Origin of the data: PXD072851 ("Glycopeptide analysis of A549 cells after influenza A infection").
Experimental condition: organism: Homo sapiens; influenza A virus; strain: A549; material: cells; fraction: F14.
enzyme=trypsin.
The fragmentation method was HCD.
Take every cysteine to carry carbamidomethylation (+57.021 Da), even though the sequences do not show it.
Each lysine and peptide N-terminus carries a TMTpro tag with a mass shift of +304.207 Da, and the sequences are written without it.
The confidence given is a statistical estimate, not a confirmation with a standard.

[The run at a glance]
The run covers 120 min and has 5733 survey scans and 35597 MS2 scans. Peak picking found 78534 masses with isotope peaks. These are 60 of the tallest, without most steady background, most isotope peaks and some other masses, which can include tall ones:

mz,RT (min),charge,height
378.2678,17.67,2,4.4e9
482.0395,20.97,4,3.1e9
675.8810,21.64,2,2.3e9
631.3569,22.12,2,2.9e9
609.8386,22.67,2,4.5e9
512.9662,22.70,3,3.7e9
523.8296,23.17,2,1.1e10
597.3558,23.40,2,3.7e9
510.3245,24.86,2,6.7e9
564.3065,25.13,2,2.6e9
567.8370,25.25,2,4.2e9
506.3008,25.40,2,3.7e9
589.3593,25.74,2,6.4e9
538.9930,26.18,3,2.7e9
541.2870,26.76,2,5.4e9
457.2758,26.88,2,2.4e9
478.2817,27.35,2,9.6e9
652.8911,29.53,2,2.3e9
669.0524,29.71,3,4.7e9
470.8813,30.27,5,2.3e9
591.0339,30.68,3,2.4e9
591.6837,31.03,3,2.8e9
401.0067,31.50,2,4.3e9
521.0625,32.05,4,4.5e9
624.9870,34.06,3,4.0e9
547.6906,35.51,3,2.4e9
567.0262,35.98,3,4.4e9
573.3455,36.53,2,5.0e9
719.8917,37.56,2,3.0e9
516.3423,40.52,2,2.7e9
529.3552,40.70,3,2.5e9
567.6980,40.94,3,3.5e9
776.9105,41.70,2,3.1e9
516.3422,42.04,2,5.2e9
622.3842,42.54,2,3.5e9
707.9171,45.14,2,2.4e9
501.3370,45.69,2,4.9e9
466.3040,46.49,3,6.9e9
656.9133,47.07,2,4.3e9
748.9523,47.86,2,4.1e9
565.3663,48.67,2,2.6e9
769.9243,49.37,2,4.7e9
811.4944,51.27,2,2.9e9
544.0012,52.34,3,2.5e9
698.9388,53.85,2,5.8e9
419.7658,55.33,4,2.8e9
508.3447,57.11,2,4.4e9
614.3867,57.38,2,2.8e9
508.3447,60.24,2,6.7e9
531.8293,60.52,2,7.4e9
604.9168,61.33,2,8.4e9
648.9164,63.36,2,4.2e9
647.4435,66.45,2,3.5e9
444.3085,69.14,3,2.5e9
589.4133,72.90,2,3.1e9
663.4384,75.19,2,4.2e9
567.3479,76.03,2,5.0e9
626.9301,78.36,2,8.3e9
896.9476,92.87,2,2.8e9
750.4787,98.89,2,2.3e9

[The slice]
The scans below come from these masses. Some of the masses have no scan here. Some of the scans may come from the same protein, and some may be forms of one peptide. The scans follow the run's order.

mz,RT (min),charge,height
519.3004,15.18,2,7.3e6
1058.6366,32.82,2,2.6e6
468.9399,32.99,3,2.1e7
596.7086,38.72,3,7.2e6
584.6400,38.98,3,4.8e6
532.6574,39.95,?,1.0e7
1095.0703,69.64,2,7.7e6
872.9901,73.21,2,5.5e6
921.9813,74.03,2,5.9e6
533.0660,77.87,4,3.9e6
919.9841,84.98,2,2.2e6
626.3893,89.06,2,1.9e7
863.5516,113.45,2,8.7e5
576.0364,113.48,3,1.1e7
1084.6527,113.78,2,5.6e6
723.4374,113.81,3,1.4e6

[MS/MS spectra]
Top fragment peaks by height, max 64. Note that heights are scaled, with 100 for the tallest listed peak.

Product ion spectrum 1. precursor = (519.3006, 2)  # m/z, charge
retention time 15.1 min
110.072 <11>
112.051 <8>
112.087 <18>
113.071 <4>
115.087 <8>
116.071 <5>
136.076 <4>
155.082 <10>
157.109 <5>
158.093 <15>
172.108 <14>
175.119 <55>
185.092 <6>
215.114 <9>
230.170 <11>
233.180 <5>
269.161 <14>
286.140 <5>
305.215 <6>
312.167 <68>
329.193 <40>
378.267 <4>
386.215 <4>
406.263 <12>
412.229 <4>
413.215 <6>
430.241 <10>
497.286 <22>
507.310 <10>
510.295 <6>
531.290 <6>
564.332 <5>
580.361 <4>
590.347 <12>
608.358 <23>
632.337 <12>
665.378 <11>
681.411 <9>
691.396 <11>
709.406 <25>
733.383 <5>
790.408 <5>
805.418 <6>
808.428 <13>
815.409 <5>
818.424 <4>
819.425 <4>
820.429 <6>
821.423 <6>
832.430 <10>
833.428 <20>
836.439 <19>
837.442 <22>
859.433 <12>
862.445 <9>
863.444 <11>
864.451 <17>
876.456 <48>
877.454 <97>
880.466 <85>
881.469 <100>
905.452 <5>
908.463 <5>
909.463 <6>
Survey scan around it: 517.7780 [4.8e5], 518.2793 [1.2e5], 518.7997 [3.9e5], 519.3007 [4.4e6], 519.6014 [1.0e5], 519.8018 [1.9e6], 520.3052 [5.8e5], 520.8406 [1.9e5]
Fragment ions:
| m/z | ion |
|---|---|
| 175.119 | y1 |
| 329.193 | y3 |
| 430.241 | y4 |
| 531.290 | y5 |
| 632.337 | y6 |
| 406.263 | b1 |
| 507.310 | b2 |
| 608.358 | b3 |
| 709.406 | b4 |
| 157.109 | y1-H2O |
| 158.093 | y1-NH3 |
| 215.114 | y2-NH3 |
| 312.167 | y3-NH3 |
| 412.229 | y4-H2O |
| 413.215 | y4-NH3 |
| 590.347 | b3-H2O |
| 691.396 | b4-H2O |
| 378.267 | a1 |
| 580.361 | a3 |
| 681.411 | a4 |
| 510.295 | p-H2O++ |
| 112.087 | imm. R-NH3 |
| 305.215 | tag ion |
Sequence: TTTTPGR
Estimated confidence: secure

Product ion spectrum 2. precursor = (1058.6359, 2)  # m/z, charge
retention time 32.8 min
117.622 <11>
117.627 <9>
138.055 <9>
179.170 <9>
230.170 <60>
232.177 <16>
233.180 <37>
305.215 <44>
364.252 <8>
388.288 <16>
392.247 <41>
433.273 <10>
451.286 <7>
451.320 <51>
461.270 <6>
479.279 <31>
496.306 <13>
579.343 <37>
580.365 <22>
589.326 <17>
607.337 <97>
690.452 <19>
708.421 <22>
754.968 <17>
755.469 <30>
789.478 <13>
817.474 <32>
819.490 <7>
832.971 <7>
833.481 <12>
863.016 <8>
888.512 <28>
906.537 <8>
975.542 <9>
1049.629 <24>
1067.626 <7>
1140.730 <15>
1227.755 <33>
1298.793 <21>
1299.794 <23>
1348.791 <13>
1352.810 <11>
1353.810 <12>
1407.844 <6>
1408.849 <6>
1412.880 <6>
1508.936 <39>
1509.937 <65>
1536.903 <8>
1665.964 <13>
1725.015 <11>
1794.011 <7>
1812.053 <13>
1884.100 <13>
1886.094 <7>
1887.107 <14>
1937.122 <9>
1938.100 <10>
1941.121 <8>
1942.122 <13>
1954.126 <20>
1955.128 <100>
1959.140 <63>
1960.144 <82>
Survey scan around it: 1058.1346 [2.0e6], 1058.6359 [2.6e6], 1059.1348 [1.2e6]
Fragment ions:
| m/z | ion |
|---|---|
| 451.320 | y1 |
| 580.365 | y2 |
| 708.421 | y3 |
| 1140.730 | y4 |
| 1227.755 | y5 |
| 1298.793 | y6 |
| 1508.936 | y8 |
| 754.968 | y8++ |
| 392.247 | b1 |
| 479.279 | b2 |
| 607.337 | b3 |
| 817.474 | b5 |
| 888.512 | b6 |
| 975.542 | b7 |
| 1407.844 | b8 |
| 832.971 | b10++ |
| 461.270 | b2-H2O |
| 589.326 | b3-H2O |
| 364.252 | a1 |
| 451.286 | a2 |
| 579.343 | a3 |
| 789.478 | a5 |
| 1049.629 | p-NH3++ |
| 305.215 | tag ion |
| 755.469 | y8++ iso1 |
| 833.481 | b10++ iso1 |
| 1299.794 | y6 iso1 |
| 1408.849 | b8 iso1 |
| 1509.937 | y8 iso1 |
Sequence: SSQPLASKQEK picked at isotope +1
Estimated confidence: secure

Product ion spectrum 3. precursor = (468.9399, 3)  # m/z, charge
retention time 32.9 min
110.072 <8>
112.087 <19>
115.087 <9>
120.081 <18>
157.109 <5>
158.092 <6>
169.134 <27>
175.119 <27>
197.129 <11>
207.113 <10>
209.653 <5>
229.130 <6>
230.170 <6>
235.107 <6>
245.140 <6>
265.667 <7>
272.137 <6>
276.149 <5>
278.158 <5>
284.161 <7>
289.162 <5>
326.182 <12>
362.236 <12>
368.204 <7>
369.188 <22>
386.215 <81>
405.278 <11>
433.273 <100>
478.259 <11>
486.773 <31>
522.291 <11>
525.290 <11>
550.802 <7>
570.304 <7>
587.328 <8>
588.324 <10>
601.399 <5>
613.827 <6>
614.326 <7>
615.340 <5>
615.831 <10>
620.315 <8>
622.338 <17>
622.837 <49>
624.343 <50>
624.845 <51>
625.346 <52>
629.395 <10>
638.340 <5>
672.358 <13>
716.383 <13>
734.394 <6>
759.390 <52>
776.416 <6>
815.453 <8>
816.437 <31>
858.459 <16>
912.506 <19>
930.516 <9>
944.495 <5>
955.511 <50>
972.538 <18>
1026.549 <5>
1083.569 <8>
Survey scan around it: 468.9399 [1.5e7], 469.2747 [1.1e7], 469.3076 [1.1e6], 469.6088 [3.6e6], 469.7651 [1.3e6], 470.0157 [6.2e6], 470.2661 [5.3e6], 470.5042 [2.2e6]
Fragment ions:
| m/z | ion |
|---|---|
| 175.119 | y1 |
| 289.162 | y3 |
| 386.215 | y4 |
| 776.416 | y7 |
| 972.538 | y9 |
| 486.773 | y9++ |
| 522.291 | y10++ |
| 362.236 | b1 |
| 433.273 | b2 |
| 629.395 | b4 |
| 157.109 | y1-H2O |
| 158.092 | y1-NH3 |
| 272.137 | y3-NH3 |
| 368.204 | y4-H2O |
| 369.188 | y4-NH3 |
| 525.290 | y5-NH3 |
| 672.358 | y6-NH3 |
| 759.390 | y7-NH3 |
| 858.459 | y8-NH3 |
| 955.511 | y9-NH3 |
| 478.259 | y9-NH3++ |
| 1026.549 | y10-NH3 |
| 405.278 | a2 |
| 601.399 | a4 |
| 169.134 | int(PV-CO) |
| 197.129 | int(PV) |
| 207.113 | int(SF-CO) |
| 235.107 | int(SF) |
| 284.161 | int(PVS) |
| 587.328 | int(PVSFR) |
| 112.087 | imm. R-NH3 |
| 120.081 | imm. F |
Sequence: GAPVSFRPGGR
Estimated confidence: secure

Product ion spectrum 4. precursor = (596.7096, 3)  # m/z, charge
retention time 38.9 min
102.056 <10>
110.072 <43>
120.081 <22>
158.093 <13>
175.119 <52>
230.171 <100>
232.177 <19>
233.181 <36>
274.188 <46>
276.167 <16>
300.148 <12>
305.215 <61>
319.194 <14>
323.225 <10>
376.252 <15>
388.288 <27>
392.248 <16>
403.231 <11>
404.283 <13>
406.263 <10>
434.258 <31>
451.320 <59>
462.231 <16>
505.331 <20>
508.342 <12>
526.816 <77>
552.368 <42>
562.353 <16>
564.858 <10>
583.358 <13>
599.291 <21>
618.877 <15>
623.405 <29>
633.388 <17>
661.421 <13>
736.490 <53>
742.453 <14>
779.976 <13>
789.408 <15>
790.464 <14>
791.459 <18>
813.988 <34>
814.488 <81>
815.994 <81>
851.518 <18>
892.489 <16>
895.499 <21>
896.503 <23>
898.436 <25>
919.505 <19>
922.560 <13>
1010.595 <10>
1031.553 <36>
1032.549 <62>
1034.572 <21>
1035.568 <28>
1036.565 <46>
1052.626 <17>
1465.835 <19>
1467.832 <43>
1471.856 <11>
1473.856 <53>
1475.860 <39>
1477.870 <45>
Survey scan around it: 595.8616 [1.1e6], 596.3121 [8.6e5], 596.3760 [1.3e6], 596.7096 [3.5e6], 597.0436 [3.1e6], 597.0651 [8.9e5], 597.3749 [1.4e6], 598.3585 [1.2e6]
Fragment ions:
| m/z | ion |
|---|---|
| 451.320 | y1 |
| 552.368 | y2 |
| 623.405 | y3 |
| 736.490 | y4 |
| 851.518 | y5 |
| 922.560 | y6 |
| 434.258 | b1 |
| 1052.626 | b4 |
| 526.816 | b4++ |
| 583.358 | b5++ |
| 618.877 | b6++ |
| 406.263 | a1 |
| 102.056 | imm. E |
| 305.215 | tag ion |
Sequence: EKADLATK
Estimated confidence: secure

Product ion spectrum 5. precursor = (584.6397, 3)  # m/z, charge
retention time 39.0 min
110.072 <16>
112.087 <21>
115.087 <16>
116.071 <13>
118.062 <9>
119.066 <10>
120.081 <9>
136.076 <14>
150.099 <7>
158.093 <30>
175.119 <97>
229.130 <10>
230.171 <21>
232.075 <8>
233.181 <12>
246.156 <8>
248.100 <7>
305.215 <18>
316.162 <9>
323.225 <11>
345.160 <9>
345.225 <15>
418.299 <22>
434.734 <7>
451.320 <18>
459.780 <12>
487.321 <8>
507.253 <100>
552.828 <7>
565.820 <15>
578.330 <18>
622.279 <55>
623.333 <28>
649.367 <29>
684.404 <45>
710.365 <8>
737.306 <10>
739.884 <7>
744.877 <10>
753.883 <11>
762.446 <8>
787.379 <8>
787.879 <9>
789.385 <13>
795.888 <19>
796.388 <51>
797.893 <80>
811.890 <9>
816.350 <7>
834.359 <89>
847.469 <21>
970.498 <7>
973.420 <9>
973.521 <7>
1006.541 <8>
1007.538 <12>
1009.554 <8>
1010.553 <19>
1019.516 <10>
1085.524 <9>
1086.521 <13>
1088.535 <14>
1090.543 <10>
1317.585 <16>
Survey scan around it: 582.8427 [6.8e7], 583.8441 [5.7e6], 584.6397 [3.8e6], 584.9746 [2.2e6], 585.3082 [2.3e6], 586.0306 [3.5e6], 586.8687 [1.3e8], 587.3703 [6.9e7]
Fragment ions:
| m/z | ion |
|---|---|
| 175.119 | y1 |
| 246.156 | y2 |
| 507.253 | y5 |
| 622.279 | y6 |
| 737.306 | y7 |
| 834.359 | y8 |
| 418.299 | b1 |
| 578.330 | b2 |
| 649.367 | b3 |
| 762.446 | b4 |
| 459.780 | b5++ |
| 565.820 | b7++ |
| 623.333 | b8++ |
| 710.365 | b10++ |
| 753.883 | b11++ |
| 158.093 | y1-NH3 |
| 229.130 | y2-NH3 |
| 316.162 | y3-NH3 |
| 816.350 | y8-H2O |
| 1085.524 | y10-H2O |
| 1086.521 | y10-NH3 |
| 1317.585 | y12-NH3 |
| 744.877 | b11-H2O++ |
| 232.075 | int(CA) |
| 345.160 | int(CAL) |
| 112.087 | imm. R-NH3 |
| 305.215 | tag ion |
Sequence: LCALRPDDSSSAR
Estimated confidence: secure

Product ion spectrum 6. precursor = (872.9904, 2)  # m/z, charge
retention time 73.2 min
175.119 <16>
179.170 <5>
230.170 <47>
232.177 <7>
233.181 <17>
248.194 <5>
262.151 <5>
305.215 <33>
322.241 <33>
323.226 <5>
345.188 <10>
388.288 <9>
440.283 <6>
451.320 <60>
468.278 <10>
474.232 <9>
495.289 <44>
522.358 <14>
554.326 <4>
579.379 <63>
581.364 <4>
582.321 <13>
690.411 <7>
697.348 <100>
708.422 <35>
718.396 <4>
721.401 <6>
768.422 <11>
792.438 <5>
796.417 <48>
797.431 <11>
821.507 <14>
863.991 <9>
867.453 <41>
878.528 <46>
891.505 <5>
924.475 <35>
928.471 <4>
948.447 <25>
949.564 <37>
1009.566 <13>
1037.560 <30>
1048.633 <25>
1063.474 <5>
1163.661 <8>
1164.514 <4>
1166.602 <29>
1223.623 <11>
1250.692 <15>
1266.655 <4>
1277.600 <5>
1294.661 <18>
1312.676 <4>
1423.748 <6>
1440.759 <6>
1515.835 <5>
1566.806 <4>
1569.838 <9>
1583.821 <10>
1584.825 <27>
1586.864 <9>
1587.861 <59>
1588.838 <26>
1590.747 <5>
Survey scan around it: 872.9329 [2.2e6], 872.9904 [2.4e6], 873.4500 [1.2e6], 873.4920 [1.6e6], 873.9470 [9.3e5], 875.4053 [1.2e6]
Fragment ions:
| m/z | ion |
|---|---|
| 451.320 | y1 |
| 522.358 | y2 |
| 579.379 | y3 |
| 708.422 | y4 |
| 821.507 | y5 |
| 878.528 | y6 |
| 949.564 | y7 |
| 1048.633 | y8 |
| 1163.661 | y9 |
| 1250.692 | y10 |
| 495.289 | b1 |
| 582.321 | b2 |
| 697.348 | b3 |
| 796.417 | b4 |
| 867.453 | b5 |
| 924.475 | b6 |
| 1037.560 | b7 |
| 1166.602 | b8 |
| 1223.623 | b9 |
| 1294.661 | b10 |
| 690.411 | y4-H2O |
| 554.326 | a2 |
| 768.422 | a4 |
| 1009.566 | a7 |
| 863.991 | p-H2O++ |
| 305.215 | tag ion |
Sequence: W[Trp->Kynurenin]SDVAGLEGAK
Estimated confidence: probable

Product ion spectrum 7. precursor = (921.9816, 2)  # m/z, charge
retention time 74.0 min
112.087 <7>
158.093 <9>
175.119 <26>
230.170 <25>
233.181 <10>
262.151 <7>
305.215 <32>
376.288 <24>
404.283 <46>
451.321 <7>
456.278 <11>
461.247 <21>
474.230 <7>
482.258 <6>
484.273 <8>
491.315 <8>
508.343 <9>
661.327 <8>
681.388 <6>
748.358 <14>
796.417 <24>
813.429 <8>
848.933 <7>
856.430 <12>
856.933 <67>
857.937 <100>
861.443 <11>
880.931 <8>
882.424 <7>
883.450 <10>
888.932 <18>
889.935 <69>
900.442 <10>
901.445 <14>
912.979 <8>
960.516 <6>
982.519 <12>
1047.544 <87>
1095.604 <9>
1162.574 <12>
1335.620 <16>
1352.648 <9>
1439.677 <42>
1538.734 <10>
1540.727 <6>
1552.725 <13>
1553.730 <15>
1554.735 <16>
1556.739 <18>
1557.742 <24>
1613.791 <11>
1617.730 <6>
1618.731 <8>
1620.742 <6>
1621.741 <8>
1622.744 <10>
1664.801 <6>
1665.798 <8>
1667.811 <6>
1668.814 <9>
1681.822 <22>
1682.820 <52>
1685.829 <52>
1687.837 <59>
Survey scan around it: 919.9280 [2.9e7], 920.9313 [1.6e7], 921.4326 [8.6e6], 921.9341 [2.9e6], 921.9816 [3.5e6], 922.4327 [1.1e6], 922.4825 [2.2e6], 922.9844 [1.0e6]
Fragment ions:
| m/z | ion |
|---|---|
| 175.119 | y1 |
| 461.247 | y4 |
| 661.327 | y6 |
| 748.358 | y7 |
| 861.443 | y8 |
| 960.516 | y9 |
| 1047.544 | y10 |
| 1162.574 | y11 |
| 1352.648 | y12 |
| 1439.677 | y13 |
| 404.283 | b1 |
| 491.315 | b2 |
| 681.388 | b3 |
| 796.417 | b4 |
| 883.450 | b5 |
| 982.519 | b6 |
| 1095.604 | b7 |
| 158.093 | y1-NH3 |
| 1335.620 | y12-NH3 |
| 376.288 | a1 |
| 912.979 | p-H2O++ |
| 112.087 | imm. R-NH3 |
| 305.215 | tag ion |
Sequence: VSW[Trp->Kynurenin]DSVLSAEQTGR
Estimated confidence: probable

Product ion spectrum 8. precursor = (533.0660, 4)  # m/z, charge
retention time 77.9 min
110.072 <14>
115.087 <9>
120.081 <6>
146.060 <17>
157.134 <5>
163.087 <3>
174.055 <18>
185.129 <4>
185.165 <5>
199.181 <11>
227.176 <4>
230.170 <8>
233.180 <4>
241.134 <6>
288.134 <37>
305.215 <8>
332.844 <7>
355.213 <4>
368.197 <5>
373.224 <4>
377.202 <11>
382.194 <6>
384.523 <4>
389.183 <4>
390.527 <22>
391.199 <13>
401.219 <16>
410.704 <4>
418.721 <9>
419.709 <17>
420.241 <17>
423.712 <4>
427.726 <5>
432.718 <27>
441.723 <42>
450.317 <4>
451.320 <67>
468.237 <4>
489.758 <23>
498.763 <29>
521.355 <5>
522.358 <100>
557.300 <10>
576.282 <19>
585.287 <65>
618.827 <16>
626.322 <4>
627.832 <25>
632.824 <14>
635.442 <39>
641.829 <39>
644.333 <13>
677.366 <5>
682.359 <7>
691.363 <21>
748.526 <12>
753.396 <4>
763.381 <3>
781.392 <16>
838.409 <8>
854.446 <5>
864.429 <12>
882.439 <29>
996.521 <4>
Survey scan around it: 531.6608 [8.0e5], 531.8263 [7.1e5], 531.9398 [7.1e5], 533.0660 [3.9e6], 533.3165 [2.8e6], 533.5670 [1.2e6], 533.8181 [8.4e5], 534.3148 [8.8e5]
Fragment ions:
| m/z | ion |
|---|---|
| 451.320 | y1 |
| 522.358 | y2 |
| 635.442 | y3 |
| 748.526 | y4 |
| 420.241 | b1 |
| 557.300 | b2 |
| 644.333 | b3 |
| 781.392 | b4 |
| 391.199 | b4++ |
| 882.439 | b5 |
| 441.723 | b5++ |
| 585.287 | b7++ |
| 390.527 | b7+++ |
| 641.829 | b8++ |
| 691.363 | b9++ |
| 626.322 | b3-H2O |
| 763.381 | b4-H2O |
| 382.194 | b4-H2O++ |
| 864.429 | b5-H2O |
| 432.718 | b5-H2O++ |
| 576.282 | b7-H2O++ |
| 632.824 | b8-H2O++ |
| 682.359 | b9-H2O++ |
| 753.396 | a4 |
| 854.446 | a5 |
| 157.134 | int(IA-CO) |
| 185.129 | int(IA) |
| 199.181 | int(II-CO) |
| 227.176 | int(II) |
| 288.134 | int(PW[Trp->Kynurenin]) |
| 389.183 | int(TPW[Trp->Kynurenin]) |
| 401.219 | int(PW[Trp->Kynurenin]I) |
| 110.072 | imm. H |
| 305.215 | tag ion |
Sequence: DHSHTPW[Trp->Kynurenin]IVIIAK
Estimated confidence: probable

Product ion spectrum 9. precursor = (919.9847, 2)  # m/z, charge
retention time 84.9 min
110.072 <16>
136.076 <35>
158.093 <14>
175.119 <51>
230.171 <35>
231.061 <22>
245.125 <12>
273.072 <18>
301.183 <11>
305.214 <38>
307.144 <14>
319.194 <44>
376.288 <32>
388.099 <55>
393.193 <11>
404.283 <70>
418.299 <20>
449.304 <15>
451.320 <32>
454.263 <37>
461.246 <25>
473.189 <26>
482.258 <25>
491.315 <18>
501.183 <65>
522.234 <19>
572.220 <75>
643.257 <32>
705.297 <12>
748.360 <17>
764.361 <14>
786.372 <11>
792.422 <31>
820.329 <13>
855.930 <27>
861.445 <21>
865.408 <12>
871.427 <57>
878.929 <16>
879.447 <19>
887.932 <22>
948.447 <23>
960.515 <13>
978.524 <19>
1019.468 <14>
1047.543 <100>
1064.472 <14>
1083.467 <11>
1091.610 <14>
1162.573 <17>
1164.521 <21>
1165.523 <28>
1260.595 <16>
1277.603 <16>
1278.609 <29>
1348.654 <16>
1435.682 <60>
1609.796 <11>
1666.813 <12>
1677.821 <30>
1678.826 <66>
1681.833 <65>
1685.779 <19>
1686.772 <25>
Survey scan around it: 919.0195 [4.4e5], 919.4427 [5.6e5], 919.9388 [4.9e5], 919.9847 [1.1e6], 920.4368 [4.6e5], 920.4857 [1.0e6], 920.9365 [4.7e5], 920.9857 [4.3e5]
Relative to scan 7, the neutral mass is about 3.99 Da lighter. Recurring here: scan 7's b2, y1, y4, y7, y8, y9, y10 and y11. Shifted by that mass: scan 7's b4 to 792.422, b5 to 879.447, b6 to 978.524, b7 to 1091.610, y12 to 1348.654.
Fragment ions:
| m/z | ion |
|---|---|
| 175.119 | y1 |
| 461.246 | y4 |
| 748.360 | y7 |
| 861.445 | y8 |
| 960.515 | y9 |
| 1047.543 | y10 |
| 1162.573 | y11 |
| 1348.654 | y12 |
| 1435.682 | y13 |
| 404.283 | b1 |
| 491.315 | b2 |
| 792.422 | b4 |
| 879.447 | b5 |
| 978.524 | b6 |
| 1091.610 | b7 |
| 158.093 | y1-NH3 |
| 376.288 | a1 |
| 305.214 | tag ion |
Sequence: VSWDSVLSAEQTGR
Estimated confidence: secure

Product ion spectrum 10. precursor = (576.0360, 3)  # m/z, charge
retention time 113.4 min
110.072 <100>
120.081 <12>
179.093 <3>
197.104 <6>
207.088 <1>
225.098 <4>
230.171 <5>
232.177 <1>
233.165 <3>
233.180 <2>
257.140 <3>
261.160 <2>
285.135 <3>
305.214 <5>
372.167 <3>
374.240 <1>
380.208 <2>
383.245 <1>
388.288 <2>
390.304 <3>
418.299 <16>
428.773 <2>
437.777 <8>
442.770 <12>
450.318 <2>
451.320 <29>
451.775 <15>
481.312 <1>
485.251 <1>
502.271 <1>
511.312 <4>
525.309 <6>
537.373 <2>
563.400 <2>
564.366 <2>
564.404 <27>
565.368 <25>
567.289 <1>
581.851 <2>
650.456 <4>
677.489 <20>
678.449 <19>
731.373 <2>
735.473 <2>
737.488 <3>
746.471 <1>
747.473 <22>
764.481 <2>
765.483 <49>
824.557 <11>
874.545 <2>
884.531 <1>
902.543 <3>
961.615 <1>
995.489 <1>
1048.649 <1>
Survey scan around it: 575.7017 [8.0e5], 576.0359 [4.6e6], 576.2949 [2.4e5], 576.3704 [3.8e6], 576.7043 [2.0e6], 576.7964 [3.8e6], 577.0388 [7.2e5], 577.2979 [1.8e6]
Fragment ions:
| m/z | ion |
|---|---|
| 451.320 | y1 |
| 564.404 | y2 |
| 677.489 | y3 |
| 824.557 | y4 |
| 961.615 | y5 |
| 481.312 | y5++ |
| 1048.649 | y6 |
| 418.299 | b1 |
| 565.368 | b2 |
| 678.449 | b3 |
| 765.483 | b4 |
| 902.543 | b5 |
| 451.775 | b5++ |
| 525.309 | b6++ |
| 581.851 | b7++ |
| 747.473 | b4-H2O |
| 884.531 | b5-H2O |
| 442.770 | b5-H2O++ |
| 390.304 | a1 |
| 537.373 | a2 |
| 650.456 | a3 |
| 737.488 | a4 |
| 874.545 | a5 |
| 197.104 | int(SH-CO) |
| 207.088 | int(SH-H2O) |
| 225.098 | int(SH) |
| 233.165 | int(FI-CO) |
| 257.140 | int(HF-CO) |
| 261.160 | int(FI) |
| 285.135 | int(HF) |
| 372.167 | int(SHF) |
| 485.251 | int(FISH) |
| 110.072 | imm. H |
| 120.081 | imm. F |
| 305.214 | tag ion |
Sequence: LFISHFLLK
Estimated confidence: secure

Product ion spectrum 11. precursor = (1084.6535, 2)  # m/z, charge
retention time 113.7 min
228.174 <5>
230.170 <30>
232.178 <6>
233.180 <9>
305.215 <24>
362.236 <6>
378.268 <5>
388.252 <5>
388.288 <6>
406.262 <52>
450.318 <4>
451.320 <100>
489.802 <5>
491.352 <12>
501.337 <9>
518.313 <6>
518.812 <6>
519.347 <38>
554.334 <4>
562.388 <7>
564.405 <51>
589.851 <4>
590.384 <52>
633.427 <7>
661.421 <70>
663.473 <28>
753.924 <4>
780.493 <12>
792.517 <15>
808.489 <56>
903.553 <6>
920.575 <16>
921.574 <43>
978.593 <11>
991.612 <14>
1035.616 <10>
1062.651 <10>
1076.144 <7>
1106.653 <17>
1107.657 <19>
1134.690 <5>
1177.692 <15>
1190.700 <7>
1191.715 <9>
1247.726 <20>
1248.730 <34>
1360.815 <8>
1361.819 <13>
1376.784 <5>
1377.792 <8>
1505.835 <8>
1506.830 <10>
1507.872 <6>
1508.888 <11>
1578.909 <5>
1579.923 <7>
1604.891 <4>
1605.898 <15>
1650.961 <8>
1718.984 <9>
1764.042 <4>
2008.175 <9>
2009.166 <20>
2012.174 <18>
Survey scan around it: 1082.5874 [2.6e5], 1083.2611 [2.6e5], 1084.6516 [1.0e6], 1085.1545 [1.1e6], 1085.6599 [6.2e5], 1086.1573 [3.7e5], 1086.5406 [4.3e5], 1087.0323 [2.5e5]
Fragment ions:
| m/z | ion |
|---|---|
| 451.320 | y1 |
| 564.405 | y2 |
| 663.473 | y3 |
| 792.517 | y4 |
| 920.575 | y5 |
| 991.612 | y6 |
| 1062.651 | y7 |
| 1190.700 | y9 |
| 1247.726 | y10 |
| 1360.815 | y11 |
| 1507.872 | y12 |
| 1578.909 | y13 |
| 406.262 | b1 |
| 519.347 | b2 |
| 590.384 | b3 |
| 661.421 | b4 |
| 808.489 | b5 |
| 921.574 | b6 |
| 978.593 | b7 |
| 1035.616 | b8 |
| 1106.653 | b9 |
| 1177.692 | b10 |
| 1248.730 | b11 |
| 1376.784 | b12 |
| 1505.835 | b13 |
| 1604.891 | b14 |
| 501.337 | b2-H2O |
| 378.268 | a1 |
| 491.352 | a2 |
| 562.388 | a3 |
| 633.427 | a4 |
| 780.493 | a5 |
| 1076.144 | p-NH3++ |
| 305.215 | tag ion |
| 1107.657 | b9 iso1 |
| 1506.830 | b13 iso1 |
| 1579.923 | y13 iso1 |
Sequence: TIAAFLGGAAAQEVIK
Estimated confidence: secure

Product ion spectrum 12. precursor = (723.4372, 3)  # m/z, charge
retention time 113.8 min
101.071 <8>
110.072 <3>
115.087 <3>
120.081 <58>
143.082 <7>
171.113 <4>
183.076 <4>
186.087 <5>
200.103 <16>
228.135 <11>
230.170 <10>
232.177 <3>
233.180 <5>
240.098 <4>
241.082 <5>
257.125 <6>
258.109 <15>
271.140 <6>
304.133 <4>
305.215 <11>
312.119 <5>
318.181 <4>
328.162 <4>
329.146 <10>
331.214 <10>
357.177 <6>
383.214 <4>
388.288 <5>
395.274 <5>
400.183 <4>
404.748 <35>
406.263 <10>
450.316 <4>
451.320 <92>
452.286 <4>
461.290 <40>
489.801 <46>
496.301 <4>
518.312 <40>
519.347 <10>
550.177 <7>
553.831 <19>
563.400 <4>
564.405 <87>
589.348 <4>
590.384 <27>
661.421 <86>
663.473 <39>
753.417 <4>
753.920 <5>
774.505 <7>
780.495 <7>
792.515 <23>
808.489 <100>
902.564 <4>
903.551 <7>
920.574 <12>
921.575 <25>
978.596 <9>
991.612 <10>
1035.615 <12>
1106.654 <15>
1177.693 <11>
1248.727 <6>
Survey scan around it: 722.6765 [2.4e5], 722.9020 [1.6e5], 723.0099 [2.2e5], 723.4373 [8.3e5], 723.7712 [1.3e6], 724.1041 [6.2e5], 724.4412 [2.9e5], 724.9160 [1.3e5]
Same neutral mass as scan 11, in a different charge state and at about the same time. The peaks in common include scan 11's b10, b11, y1, y2, y3, y4, y5 and y6.
Fragment ions:
| m/z | ion |
|---|---|
| 451.320 | y1 |
| 564.405 | y2 |
| 663.473 | y3 |
| 792.515 | y4 |
| 920.574 | y5 |
| 991.612 | y6 |
| 406.263 | b1 |
| 519.347 | b2 |
| 590.384 | b3 |
| 661.421 | b4 |
| 808.489 | b5 |
| 921.575 | b6 |
| 978.596 | b7 |
| 1035.615 | b8 |
| 1106.654 | b9 |
| 1177.693 | b10 |
| 1248.727 | b11 |
| 774.505 | y4-H2O |
| 902.564 | y5-H2O |
| 780.495 | a5 |
| 115.087 | int(AA-CO) |
| 143.082 | int(AA) |
| 171.113 | int(LG) |
| 186.087 | int(GGA) |
| 200.103 | int(AQ) |
| 228.135 | int(LGG) |
| 240.098 | int(QE-H2O) |
| 257.125 | int(GGAA) |
| 258.109 | int(QE) |
| 271.140 | int(AAQ) |
| 318.181 | int(FLG) |
| 329.146 | int(AQE) |
| 357.177 | int(QEV) |
| 400.183 | int(AAQE) |
| 101.071 | imm. Q |
| 120.081 | imm. F |
| 305.215 | tag ion |
Sequence: TIAAFLGGAAAQEVIK
Estimated confidence: secure

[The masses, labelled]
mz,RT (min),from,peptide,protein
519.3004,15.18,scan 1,TTTTPGR,HMGA1
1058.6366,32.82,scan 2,SSQPLASKQEK picked at isotope +1,HMGA1
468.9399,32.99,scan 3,GAPVSFRPGGR,NOM1
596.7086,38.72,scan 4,EKADLATK,NOM1
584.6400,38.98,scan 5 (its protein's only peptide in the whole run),LCALRPDDSSSAR,HEATR6 (rests on one peptide)
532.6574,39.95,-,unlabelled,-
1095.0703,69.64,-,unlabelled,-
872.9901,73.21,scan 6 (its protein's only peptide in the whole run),W[Trp->Kynurenin]SDVAGLEGAK,VPS4B (rests on one peptide)
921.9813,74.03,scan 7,VSW[Trp->Kynurenin]DSVLSAEQTGR,NOM1
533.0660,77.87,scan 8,DHSHTPW[Trp->Kynurenin]IVIIAK,NAE1
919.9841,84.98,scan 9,VSWDSVLSAEQTGR,NOM1
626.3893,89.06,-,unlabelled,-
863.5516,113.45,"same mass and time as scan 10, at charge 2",LFISHFLLK,NOM1
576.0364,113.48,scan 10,LFISHFLLK,NOM1
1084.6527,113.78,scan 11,TIAAFLGGAAAQEVIK,NAE1
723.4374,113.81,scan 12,TIAAFLGGAAAQEVIK,NAE1

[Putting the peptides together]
- Scans 1 and 2: 2 peptides of High mobility group protein HMG-I/HMG-Y (HMGA1, P17096). These scans cover residues 8-18 and 75-81 of its 107 residues.
- Scans 3, 4, 7, 9 and 10: 4 peptides of Nucleolar MIF4G domain-containing protein 1 (NOM1, Q5C9Z4). These scans cover residues 69-79, 595-608, 819-827 and 843-850 of its 860 residues.
- Scans 8, 11 and 12: 2 peptides of NEDD8-activating enzyme E1 regulatory subunit (NAE1, Q13564). These scans cover residues 208-220 and 492-507 of its 534 residues.